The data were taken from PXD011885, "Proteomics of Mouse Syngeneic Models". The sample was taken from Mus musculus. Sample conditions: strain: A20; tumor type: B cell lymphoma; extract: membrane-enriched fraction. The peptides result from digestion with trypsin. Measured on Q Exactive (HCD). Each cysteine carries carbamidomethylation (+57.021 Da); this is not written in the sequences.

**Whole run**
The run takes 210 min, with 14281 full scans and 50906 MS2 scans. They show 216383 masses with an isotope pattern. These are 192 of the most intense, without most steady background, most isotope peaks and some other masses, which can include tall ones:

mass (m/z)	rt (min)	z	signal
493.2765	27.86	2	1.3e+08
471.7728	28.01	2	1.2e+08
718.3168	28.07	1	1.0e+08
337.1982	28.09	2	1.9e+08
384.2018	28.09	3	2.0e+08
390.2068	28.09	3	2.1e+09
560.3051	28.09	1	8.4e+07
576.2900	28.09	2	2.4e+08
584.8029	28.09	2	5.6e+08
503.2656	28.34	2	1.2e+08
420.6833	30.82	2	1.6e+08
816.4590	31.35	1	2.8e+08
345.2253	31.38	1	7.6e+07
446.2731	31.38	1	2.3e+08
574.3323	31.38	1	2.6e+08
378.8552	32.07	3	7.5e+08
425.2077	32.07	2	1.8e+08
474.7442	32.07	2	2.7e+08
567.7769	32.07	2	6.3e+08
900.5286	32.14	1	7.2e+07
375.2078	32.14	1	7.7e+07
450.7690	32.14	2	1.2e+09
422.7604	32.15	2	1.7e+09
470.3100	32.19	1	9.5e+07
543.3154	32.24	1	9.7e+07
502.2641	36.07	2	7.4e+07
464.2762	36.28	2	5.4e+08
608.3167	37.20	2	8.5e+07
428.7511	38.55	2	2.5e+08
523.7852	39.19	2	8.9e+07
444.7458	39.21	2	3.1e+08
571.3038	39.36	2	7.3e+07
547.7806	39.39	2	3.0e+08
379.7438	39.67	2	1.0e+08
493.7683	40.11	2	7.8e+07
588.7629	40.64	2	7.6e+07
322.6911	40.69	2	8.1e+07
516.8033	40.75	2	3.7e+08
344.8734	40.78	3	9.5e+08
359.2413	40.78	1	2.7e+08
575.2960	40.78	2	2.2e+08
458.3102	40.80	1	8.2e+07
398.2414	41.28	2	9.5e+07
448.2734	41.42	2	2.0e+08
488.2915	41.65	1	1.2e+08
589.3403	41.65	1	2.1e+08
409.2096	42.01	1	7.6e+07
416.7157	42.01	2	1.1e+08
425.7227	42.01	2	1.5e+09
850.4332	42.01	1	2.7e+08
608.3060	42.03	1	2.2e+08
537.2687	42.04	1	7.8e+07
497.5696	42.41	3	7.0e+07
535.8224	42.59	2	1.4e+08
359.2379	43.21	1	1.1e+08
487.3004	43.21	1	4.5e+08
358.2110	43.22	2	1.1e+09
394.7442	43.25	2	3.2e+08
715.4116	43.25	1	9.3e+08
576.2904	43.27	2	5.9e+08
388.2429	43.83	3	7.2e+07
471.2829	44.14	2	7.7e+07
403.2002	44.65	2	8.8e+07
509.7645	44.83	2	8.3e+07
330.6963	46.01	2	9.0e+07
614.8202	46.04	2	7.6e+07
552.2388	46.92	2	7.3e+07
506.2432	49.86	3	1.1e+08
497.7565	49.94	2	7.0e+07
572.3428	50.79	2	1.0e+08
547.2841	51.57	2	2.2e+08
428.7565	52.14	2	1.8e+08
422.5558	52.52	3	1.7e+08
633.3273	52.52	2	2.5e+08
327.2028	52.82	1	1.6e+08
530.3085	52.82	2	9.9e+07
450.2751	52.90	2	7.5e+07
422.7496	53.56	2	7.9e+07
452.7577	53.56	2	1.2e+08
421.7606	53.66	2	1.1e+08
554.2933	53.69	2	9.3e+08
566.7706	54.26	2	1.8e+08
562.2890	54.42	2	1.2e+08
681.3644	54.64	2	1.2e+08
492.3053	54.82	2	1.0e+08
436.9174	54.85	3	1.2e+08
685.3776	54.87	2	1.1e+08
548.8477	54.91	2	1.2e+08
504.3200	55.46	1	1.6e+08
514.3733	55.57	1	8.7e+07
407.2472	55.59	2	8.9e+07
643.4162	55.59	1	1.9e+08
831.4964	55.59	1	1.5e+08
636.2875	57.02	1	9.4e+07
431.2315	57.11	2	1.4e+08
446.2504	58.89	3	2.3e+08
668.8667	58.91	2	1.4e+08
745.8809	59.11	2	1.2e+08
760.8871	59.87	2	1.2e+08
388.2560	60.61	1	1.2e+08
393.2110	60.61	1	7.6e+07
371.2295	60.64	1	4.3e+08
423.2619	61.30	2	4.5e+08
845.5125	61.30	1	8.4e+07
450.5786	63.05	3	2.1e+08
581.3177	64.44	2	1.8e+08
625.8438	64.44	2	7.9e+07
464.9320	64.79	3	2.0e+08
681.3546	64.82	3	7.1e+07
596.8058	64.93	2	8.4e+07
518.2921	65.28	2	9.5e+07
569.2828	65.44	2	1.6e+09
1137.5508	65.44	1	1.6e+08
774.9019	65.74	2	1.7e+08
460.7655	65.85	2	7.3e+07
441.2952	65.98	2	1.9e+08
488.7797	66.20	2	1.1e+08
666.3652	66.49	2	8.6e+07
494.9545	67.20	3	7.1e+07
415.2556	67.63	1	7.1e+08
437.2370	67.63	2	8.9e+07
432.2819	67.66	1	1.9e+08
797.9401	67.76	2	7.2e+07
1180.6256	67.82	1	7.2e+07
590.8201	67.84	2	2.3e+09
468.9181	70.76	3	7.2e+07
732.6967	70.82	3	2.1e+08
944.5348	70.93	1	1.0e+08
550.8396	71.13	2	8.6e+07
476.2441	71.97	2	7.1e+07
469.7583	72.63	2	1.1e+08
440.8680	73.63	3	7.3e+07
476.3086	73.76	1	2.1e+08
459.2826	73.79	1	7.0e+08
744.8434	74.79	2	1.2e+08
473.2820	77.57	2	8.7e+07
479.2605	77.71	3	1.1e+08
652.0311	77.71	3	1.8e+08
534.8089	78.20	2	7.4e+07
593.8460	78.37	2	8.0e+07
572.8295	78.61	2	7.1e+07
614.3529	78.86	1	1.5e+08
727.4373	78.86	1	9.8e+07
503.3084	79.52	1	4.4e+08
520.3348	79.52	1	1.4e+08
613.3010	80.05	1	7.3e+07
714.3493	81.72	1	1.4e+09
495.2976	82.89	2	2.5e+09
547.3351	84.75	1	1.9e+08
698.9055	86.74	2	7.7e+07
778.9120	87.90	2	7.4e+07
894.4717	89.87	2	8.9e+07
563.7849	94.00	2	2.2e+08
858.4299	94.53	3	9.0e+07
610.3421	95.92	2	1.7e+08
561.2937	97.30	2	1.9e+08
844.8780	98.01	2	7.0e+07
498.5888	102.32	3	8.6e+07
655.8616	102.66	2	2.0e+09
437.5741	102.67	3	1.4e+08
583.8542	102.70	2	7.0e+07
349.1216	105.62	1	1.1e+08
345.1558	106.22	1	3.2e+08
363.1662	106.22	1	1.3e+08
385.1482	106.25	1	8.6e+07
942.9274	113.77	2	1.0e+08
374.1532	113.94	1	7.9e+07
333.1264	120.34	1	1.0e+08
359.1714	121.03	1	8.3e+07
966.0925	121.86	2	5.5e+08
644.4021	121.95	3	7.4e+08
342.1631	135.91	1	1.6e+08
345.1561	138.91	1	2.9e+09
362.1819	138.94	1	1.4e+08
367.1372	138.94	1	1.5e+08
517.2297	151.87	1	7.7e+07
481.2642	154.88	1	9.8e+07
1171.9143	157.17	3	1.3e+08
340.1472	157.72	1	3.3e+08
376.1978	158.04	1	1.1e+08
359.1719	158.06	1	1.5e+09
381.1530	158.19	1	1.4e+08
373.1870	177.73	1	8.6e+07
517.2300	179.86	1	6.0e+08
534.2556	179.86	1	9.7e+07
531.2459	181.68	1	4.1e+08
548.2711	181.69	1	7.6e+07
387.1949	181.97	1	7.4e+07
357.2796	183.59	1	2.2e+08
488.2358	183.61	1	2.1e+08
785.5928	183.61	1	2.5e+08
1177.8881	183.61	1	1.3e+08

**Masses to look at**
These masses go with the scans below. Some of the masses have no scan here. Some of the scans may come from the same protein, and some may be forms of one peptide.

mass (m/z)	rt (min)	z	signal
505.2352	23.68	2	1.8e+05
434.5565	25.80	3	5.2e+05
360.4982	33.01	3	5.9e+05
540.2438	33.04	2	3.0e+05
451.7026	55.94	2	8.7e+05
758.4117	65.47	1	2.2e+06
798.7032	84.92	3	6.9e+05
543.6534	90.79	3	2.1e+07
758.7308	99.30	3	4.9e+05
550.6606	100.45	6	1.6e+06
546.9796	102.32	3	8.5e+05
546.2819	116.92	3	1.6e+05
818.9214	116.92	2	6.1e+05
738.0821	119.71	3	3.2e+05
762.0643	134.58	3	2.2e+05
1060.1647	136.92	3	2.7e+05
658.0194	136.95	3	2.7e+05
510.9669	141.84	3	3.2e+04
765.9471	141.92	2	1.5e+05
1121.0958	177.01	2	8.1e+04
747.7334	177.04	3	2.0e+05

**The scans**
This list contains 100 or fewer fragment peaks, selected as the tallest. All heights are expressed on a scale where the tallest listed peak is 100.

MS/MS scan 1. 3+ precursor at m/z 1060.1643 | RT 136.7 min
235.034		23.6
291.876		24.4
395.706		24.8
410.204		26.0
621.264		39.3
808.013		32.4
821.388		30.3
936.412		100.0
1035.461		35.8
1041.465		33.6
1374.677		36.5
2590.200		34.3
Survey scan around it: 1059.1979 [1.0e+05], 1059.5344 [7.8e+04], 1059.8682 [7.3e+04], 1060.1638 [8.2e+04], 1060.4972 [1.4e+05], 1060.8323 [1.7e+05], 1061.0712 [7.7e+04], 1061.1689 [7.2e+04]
Candidate sequences:
1. EQVALYVDLDDIAEDDPELVDSICENAK	tentative
Source protein: DNA replication licensing factor MCM7 (Mcm7, Q61881), if the peptide is right
Peak labels: 621.264 = y5+; 821.388 = y7+; 936.412 = y8+; 1035.461 = y9+; 1374.677 = b12+; 410.204 = b4-H2O+

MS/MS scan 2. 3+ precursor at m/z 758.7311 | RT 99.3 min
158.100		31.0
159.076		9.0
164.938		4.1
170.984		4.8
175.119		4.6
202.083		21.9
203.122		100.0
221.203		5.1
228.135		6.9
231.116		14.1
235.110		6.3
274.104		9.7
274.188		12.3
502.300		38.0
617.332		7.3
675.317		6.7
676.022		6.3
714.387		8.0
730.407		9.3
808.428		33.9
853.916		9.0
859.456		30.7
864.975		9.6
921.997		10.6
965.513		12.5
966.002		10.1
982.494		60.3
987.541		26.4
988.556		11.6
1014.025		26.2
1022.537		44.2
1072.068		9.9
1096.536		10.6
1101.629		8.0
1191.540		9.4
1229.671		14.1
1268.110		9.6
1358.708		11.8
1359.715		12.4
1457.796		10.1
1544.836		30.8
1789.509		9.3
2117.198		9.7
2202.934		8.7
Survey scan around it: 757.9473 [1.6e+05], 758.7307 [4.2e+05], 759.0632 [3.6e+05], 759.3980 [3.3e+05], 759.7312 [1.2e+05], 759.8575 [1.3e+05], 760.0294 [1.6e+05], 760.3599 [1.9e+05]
Candidate sequences:
1. MVNSNLASVEELKEIDVEVR	confident
Source protein: Pyruvate dehydrogenase E1 component subunit alpha, somatic form, mitochondrial (Pdha1, P35486)
Peak labels: 175.119 = y1+; 274.188 = y2+; 502.300 = y4+; 617.332 = y5+; 730.407 = y6+; 859.456 = y7+; 987.541 = y8+; 1229.671 = y10+; 1358.708 = y11+; 1457.796 = y12+; 1544.836 = y13+; 808.428 = y14++; 864.975 = y15++; 921.997 = y16++; 965.513 = y17++; 1022.537 = y18++; 1072.068 = y19++; 231.116 = b2+; 1014.025 = y18-NH3++; 203.122 = a2+; 159.076 = int AS; 202.083 = int NS; 228.135 = int NL; 1359.715 = y11+ isotope

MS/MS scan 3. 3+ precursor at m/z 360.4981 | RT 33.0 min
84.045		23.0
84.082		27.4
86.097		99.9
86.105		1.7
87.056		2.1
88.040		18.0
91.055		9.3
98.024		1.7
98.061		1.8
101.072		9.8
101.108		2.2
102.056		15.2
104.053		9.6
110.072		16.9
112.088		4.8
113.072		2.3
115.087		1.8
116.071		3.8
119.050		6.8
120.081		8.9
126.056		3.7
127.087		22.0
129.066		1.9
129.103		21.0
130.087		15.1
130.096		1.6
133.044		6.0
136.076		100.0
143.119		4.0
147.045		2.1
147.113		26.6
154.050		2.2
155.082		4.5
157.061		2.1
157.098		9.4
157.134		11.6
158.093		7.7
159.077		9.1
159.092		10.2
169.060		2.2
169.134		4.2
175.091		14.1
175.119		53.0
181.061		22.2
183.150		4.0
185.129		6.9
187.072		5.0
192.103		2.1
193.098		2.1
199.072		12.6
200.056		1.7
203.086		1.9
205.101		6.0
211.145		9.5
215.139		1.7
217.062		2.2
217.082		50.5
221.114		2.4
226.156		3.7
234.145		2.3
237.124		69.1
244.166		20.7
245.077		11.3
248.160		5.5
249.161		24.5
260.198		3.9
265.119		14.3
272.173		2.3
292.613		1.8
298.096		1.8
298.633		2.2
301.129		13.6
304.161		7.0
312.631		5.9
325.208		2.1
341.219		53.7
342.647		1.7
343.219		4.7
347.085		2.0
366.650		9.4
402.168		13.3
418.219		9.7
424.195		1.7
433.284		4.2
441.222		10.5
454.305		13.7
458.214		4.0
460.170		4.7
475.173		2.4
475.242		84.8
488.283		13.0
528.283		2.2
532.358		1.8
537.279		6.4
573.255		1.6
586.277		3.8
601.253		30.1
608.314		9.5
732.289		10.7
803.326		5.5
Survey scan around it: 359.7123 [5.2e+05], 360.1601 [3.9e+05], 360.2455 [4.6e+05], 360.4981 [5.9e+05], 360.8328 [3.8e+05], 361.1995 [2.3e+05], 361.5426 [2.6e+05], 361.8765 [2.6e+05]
Candidate sequences:
1. YIAMCHER	confident
Source protein: DNA replication licensing factor MCM7 (Mcm7, Q61881)
Peak labels: 175.119 = y1+; 304.161 = y2+; 441.222 = y3+; 221.114 = y3++; 601.253 = y4+; 301.129 = y4++; 732.289 = y5+; 366.650 = y5++; 803.326 = y6+; 402.168 = y6++; 158.093 = y1-NH3+; 424.195 = y3-NH3+; 292.613 = y4-NH3++; 249.161 = a2+; 84.045 = Imm-E-H2O; 86.097 = Imm-L/I; 102.056 = Imm-E; 104.053 = Imm-M; 110.072 = Imm-H; 112.088 = Imm-R-NH3; 133.044 = Imm-C(cam); 136.076 = Imm-Y

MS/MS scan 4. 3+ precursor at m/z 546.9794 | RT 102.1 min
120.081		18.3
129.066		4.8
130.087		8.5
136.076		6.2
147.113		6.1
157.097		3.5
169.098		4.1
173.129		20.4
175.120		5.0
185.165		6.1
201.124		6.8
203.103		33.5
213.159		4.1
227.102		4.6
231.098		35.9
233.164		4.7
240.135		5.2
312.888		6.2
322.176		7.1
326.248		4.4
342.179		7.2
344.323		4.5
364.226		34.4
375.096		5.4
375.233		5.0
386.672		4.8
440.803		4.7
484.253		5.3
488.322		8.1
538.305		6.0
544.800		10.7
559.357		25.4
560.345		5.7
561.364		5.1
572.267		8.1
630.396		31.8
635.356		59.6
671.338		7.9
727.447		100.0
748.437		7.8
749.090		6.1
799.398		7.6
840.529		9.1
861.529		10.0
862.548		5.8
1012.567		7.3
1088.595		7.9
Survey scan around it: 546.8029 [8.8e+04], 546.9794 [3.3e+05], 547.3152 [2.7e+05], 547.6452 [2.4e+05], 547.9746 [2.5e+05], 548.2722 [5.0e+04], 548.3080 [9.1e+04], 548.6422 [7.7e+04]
Candidate sequences:
1. SLEQNVQLPAALLSR	confident
Source protein: DNA replication licensing factor MCM7 (Mcm7, Q61881)
Peak labels: 175.120 = y1+; 375.233 = y3+; 488.322 = y4+; 559.357 = y5+; 630.396 = y6+; 727.447 = y7+; 364.226 = y7++; 840.529 = y8+; 201.124 = b2+; 572.267 = b5+; 671.338 = b6+; 799.398 = b7+; 173.129 = a2+; 169.098 = int PA; 240.135 = int PAA; 342.179 = int QNV

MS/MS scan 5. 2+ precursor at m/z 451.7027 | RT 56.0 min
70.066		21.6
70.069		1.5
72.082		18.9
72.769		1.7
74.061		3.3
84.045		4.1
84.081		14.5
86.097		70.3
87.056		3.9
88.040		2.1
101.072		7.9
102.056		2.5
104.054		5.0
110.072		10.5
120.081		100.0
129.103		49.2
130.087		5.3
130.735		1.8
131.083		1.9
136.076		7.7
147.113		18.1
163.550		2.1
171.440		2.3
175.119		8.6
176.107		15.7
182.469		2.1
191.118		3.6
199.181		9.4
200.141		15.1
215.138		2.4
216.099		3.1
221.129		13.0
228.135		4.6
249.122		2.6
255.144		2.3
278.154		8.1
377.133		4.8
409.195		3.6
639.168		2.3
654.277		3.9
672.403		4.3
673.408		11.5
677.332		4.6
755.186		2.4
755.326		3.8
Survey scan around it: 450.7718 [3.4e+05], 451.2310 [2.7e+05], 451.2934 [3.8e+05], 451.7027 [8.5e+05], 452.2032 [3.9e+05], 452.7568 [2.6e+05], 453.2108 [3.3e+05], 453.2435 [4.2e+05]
Candidate sequences:
1. FTNMMMK	confident
Source protein: Small ribosomal subunit protein uS7m (Mrps7, Q80X85)
Peak labels: 147.113 = y1+; 278.154 = y2+; 409.195 = y3+; 654.277 = y5+; 755.326 = y6+; 249.122 = b2+; 129.103 = y1-H2O+; 130.087 = y1-NH3+; 221.129 = a2+; 377.133 = int NMM; 74.061 = Imm-T; 84.081 = Imm-K-NH3; 87.056 = Imm-N; 104.054 = Imm-M; 120.081 = Imm-F

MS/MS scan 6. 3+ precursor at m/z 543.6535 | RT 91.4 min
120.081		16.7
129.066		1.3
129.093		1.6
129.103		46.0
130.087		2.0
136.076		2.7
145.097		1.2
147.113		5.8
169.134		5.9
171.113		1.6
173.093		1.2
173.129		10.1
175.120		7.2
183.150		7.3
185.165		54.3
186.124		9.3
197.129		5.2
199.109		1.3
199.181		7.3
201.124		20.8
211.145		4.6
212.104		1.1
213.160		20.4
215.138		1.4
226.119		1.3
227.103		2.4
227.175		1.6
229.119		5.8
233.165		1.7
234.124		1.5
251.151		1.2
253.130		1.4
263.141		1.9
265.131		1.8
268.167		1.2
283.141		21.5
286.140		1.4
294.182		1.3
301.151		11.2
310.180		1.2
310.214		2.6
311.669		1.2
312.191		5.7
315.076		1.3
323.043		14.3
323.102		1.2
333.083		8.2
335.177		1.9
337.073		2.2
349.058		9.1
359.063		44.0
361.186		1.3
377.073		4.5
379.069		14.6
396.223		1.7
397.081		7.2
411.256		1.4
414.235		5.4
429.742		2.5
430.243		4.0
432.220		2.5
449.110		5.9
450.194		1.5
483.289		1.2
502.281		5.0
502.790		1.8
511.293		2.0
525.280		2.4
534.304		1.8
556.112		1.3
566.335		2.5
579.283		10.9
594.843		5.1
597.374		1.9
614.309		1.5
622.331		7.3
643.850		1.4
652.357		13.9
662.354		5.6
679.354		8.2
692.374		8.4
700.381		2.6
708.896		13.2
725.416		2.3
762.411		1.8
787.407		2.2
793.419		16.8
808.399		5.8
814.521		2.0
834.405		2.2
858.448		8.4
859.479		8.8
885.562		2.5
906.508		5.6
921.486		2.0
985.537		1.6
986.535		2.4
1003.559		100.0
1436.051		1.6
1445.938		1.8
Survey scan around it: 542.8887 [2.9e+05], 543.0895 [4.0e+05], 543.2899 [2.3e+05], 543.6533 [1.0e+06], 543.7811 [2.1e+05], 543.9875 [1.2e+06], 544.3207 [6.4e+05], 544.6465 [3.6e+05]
Candidate sequences: not identified

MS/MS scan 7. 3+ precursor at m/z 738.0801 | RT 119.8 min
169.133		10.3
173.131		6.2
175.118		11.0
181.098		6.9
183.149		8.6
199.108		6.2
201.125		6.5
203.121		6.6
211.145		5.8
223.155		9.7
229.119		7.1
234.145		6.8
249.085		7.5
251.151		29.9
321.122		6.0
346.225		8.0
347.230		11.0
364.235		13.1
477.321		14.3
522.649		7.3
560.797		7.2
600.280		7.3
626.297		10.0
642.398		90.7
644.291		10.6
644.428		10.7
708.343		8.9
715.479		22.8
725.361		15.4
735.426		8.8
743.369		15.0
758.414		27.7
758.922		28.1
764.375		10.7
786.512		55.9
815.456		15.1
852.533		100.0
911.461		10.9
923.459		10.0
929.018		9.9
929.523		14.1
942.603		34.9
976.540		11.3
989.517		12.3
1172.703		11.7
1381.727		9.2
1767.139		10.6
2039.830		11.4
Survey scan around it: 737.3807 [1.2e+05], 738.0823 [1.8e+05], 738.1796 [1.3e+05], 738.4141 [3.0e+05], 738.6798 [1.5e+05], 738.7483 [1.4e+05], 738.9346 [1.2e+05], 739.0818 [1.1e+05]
Candidate sequences:
1. AASQGTQVPTVTEGVAAALLLSK	fairly confident
Source protein: Stalled ribosome sensor GCN1 (Gcn1, E9PVA8)
Peak labels: 234.145 = y2+; 347.230 = y3+; 644.428 = y6+; 715.479 = y7+; 786.512 = y8+; 942.603 = y10+; 1172.703 = y12+; 735.426 = y15++; 644.291 = b7+; 743.369 = b8+; 626.297 = b7-H2O+; 725.361 = b8-H2O+; 923.459 = b10-H2O+

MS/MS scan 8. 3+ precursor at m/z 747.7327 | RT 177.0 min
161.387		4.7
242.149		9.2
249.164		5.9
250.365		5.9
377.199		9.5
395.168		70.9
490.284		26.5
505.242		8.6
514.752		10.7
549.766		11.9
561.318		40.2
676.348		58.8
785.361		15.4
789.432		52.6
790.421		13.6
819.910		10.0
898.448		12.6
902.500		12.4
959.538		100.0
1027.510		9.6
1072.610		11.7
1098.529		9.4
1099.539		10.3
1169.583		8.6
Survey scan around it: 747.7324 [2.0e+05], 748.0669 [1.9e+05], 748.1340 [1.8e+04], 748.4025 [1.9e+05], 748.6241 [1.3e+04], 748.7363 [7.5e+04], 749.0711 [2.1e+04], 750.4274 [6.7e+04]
Candidate sequences:
1. LQELDGELEAALGLLDAIMAR	confident
Source protein: Stalled ribosome sensor GCN1 (Gcn1, E9PVA8)
Peak labels: 377.199 = y3+; 490.284 = y4+; 561.318 = y5+; 676.348 = y6+; 789.432 = y7+; 902.500 = y8+; 959.538 = y9+; 1072.610 = y10+; 242.149 = b2+; 785.361 = b7+; 898.448 = b8+; 1027.510 = b9+; 1098.529 = b10+; 1169.583 = b11+; 1099.539 = b10+ isotope

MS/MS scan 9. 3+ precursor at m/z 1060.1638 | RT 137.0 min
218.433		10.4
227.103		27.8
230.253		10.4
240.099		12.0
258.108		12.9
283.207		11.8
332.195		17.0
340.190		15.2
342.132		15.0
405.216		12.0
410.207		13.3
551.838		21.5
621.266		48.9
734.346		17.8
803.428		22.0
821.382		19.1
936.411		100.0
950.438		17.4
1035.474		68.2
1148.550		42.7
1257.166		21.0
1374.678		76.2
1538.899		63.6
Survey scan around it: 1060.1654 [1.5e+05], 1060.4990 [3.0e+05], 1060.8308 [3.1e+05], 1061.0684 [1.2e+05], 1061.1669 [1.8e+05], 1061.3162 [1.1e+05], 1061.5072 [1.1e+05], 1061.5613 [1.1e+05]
Candidate sequences:
1. EQVALYVDLDDIAEDDPELVDSICENAK	fairly confident
Source protein: DNA replication licensing factor MCM7 (Mcm7, Q61881)
Peak labels: 332.195 = y3+; 621.266 = y5+; 734.346 = y6+; 821.382 = y7+; 936.411 = y8+; 1035.474 = y9+; 1148.550 = y10+; 258.108 = b2+; 803.428 = b7+; 1374.678 = b12+; 950.438 = y17-H2O++; 240.099 = b2-H2O+; 410.207 = b4-H2O+; 227.103 = int PE; 342.132 = int DPE

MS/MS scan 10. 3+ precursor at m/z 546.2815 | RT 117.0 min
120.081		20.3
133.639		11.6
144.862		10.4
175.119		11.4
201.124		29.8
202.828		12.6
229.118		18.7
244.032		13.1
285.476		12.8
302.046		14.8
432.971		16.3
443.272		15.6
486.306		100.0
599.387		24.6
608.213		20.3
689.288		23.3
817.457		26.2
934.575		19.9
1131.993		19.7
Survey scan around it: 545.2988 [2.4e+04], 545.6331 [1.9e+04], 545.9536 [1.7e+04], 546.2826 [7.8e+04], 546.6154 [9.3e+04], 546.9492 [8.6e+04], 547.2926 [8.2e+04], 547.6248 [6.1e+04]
Candidate sequences:
1. TCNMTVLSMLPTLR	fairly confident
Source protein: Peroxisomal biogenesis factor 3 (Pex3, Q9QXY9)
Peak labels: 175.119 = y1+; 486.306 = y4+; 599.387 = y5+; 817.457 = y7+; 608.213 = b5+; 689.288 = b6-H2O+; 201.124 = int TV

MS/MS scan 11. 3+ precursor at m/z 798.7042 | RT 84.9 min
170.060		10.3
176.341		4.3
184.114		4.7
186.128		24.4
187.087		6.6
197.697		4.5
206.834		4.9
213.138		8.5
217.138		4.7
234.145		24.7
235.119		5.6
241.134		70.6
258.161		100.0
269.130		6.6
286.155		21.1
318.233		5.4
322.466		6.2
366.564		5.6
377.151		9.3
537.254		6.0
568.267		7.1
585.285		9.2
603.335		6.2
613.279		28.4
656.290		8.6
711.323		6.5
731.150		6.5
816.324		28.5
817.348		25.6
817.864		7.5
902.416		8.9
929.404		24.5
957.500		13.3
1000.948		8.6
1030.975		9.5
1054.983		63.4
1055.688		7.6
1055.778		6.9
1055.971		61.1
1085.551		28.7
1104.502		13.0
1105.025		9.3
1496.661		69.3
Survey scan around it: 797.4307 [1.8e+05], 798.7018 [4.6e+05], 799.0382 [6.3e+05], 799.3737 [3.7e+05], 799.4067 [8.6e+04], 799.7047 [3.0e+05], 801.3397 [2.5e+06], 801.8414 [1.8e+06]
Candidate sequences:
1. WVSSMAVHPAGDNIICGSYDSK	fairly confident
Source protein: Ribosome biogenesis protein BOP1 (Bop1, P97452)
Peak labels: 234.145 = y2+; 656.290 = y6+; 816.324 = y7+; 929.404 = y8+; 1496.661 = y14+; 902.416 = y17++; 1054.983 = y20++; 1104.502 = y21++; 286.155 = b2+; 258.161 = a2+; 235.119 = int HP; 377.151 = int SSMA

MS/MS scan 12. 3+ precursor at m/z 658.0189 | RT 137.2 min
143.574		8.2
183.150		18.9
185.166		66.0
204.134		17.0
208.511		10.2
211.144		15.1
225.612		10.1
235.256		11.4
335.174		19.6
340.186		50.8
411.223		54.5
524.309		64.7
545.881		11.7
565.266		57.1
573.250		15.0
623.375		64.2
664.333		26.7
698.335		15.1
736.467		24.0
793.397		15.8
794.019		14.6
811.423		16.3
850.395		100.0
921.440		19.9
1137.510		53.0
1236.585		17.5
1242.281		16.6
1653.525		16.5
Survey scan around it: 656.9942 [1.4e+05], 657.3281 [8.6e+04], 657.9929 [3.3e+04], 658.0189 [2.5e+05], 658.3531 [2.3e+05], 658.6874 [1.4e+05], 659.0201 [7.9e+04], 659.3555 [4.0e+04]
Candidate sequences:
1. VLPLEALVTDAGEVTEMGK	confident
Source protein: Stalled ribosome sensor GCN1 (Gcn1, E9PVA8)
Peak labels: 204.134 = y2+; 335.174 = y3+; 565.266 = y5+; 664.333 = y6+; 850.395 = y8+; 921.440 = y9+; 1137.510 = y11+; 1236.585 = y12+; 623.375 = b6+; 736.467 = b7+; 185.166 = a2+; 183.150 = int LP-CO; 211.144 = int LP; 340.186 = int PLE; 411.223 = int PLEA; 524.309 = int PLEAL

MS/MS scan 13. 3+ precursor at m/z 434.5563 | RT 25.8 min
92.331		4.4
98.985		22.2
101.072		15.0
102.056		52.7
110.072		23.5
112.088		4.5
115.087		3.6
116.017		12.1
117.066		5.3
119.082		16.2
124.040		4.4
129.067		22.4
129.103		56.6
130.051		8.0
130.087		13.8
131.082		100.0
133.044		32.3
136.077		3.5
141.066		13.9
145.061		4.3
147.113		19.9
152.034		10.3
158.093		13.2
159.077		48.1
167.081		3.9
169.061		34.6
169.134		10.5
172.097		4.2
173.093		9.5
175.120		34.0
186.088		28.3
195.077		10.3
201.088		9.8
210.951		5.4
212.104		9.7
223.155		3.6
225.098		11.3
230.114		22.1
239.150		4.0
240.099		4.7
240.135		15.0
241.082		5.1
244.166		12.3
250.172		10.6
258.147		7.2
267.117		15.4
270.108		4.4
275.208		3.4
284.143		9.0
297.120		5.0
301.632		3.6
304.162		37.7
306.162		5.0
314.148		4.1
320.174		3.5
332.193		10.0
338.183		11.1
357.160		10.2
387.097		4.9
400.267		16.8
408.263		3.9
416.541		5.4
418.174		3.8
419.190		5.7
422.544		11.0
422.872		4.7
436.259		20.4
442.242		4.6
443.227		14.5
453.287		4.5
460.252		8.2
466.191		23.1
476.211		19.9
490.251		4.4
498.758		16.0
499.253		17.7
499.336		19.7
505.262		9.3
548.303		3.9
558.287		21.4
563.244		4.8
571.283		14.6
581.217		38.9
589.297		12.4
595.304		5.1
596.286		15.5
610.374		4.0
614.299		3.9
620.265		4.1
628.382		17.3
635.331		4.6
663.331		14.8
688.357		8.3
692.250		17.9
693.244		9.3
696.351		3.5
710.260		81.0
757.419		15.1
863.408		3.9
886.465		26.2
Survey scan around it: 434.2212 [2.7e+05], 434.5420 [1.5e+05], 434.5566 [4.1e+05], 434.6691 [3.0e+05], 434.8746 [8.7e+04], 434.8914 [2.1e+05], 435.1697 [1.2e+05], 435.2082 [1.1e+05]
Candidate sequences:
1. EKPVCVEQGQK	confident
Source protein: Rho-related GTP-binding protein RhoQ (Rhoq, Q8R527)
Peak labels: 147.113 = y1+; 332.193 = y3+; 460.252 = y4+; 589.297 = y5+; 688.357 = y6+; 258.147 = b2+; 614.299 = b5+; 129.103 = y1-H2O+; 130.087 = y1-NH3+; 442.242 = y4-H2O+; 443.227 = y4-NH3+; 571.283 = y5-H2O+; 240.135 = b2-H2O+; 436.259 = b4-H2O+; 596.286 = b5-H2O+; 102.056 = a1+; 101.072 = Imm-Q; 133.044 = Imm-C(cam)

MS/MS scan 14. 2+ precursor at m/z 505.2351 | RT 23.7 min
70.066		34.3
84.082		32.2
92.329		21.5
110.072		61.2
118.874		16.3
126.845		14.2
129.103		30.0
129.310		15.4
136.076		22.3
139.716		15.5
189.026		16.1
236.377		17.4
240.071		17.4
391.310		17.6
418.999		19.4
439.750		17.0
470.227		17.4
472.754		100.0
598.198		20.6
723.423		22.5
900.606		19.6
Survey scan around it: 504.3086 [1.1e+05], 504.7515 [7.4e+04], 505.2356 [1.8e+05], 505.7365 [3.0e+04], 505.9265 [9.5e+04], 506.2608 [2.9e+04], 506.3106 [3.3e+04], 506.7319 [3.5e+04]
Candidate sequences: no confident match

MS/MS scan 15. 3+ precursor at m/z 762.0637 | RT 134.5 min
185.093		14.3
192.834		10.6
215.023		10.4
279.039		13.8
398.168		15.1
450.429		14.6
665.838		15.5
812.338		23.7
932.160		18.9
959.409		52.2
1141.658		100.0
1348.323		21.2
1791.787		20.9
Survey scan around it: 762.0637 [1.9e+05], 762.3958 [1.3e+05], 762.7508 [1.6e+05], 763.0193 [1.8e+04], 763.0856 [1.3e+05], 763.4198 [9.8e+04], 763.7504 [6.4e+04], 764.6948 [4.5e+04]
Candidate sequences:
1. DCHNVSVFLAPSVLQLLEDK	tentative
Source protein: Adenine nucleotide translocase lysine N-methyltransferase (Antkmt, Q501J2), if the peptide is right
Peak labels: 1141.658 = y10+; 812.338 = b7+; 959.409 = b8+; 185.093 = int PS

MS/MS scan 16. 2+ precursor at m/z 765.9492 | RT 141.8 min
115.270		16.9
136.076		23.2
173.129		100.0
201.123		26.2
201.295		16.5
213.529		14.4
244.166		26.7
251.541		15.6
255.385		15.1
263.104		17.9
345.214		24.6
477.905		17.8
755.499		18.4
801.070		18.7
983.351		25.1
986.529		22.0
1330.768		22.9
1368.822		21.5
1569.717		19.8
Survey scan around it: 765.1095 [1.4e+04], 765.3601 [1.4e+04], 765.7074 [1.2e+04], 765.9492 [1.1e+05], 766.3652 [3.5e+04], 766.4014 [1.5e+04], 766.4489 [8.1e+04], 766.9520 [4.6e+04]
Candidate sequences:
1. TVFDEAIIAILTPK	fairly confident
Source protein: Rho-related GTP-binding protein RhoQ (Rhoq, Q8R527)
Peak labels: 244.166 = y2+; 345.214 = y3+; 755.499 = y7+; 1330.768 = y12+; 201.123 = b2+; 173.129 = a2+; 263.104 = int FD

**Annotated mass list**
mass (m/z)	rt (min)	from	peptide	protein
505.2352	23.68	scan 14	not assigned	-
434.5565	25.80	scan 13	EKPVCVEQGQK	Rhoq
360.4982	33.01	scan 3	YIAMCHER	Mcm7
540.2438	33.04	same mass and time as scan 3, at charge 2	YIAMCHER	Mcm7
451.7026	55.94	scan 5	FTNMMMK	Mrps7
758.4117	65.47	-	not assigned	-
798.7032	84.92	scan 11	WVSSMAVHPAGDNIICGSYDSK	Bop1
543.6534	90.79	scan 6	not assigned	-
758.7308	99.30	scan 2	MVNSNLASVEELKEIDVEVR	Pdha1
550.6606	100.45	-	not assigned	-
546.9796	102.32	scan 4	SLEQNVQLPAALLSR	Mcm7
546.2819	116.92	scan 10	TCNMTVLSMLPTLR	Pex3
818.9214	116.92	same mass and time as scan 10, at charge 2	TCNMTVLSMLPTLR	Pex3
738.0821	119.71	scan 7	AASQGTQVPTVTEGVAAALLLSK	Gcn1
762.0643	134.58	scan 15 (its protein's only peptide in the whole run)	DCHNVSVFLAPSVLQLLEDK (uncertain)	Antkmt, if the peptide is right (rests on one peptide)
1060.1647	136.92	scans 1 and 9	EQVALYVDLDDIAEDDPELVDSICENAK	Mcm7
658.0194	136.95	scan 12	VLPLEALVTDAGEVTEMGK	Gcn1
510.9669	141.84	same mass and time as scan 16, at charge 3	TVFDEAIIAILTPK	Rhoq
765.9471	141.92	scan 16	TVFDEAIIAILTPK	Rhoq
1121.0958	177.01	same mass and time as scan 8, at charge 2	LQELDGELEAALGLLDAIMAR	Gcn1
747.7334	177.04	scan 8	LQELDGELEAALGLLDAIMAR	Gcn1

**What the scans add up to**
- Scans 3, 4 and 9: 3 peptides of DNA replication licensing factor MCM7 (Mcm7, Q61881). These scans cover residues 44-71, 500-514 and 562-569 of its 719 residues. Scan 1 may belong here too.
- Scans 7, 8 and 12: 3 peptides of Stalled ribosome sensor GCN1 (Gcn1, E9PVA8). These scans cover residues 476-498, 617-635 and 848-868 of its 2671 residues.
- Scans 13 and 16: 2 peptides of Rho-related GTP-binding protein RhoQ (Rhoq, Q8R527). These scans cover residues 140-150 and 173-186 of its 205 residues.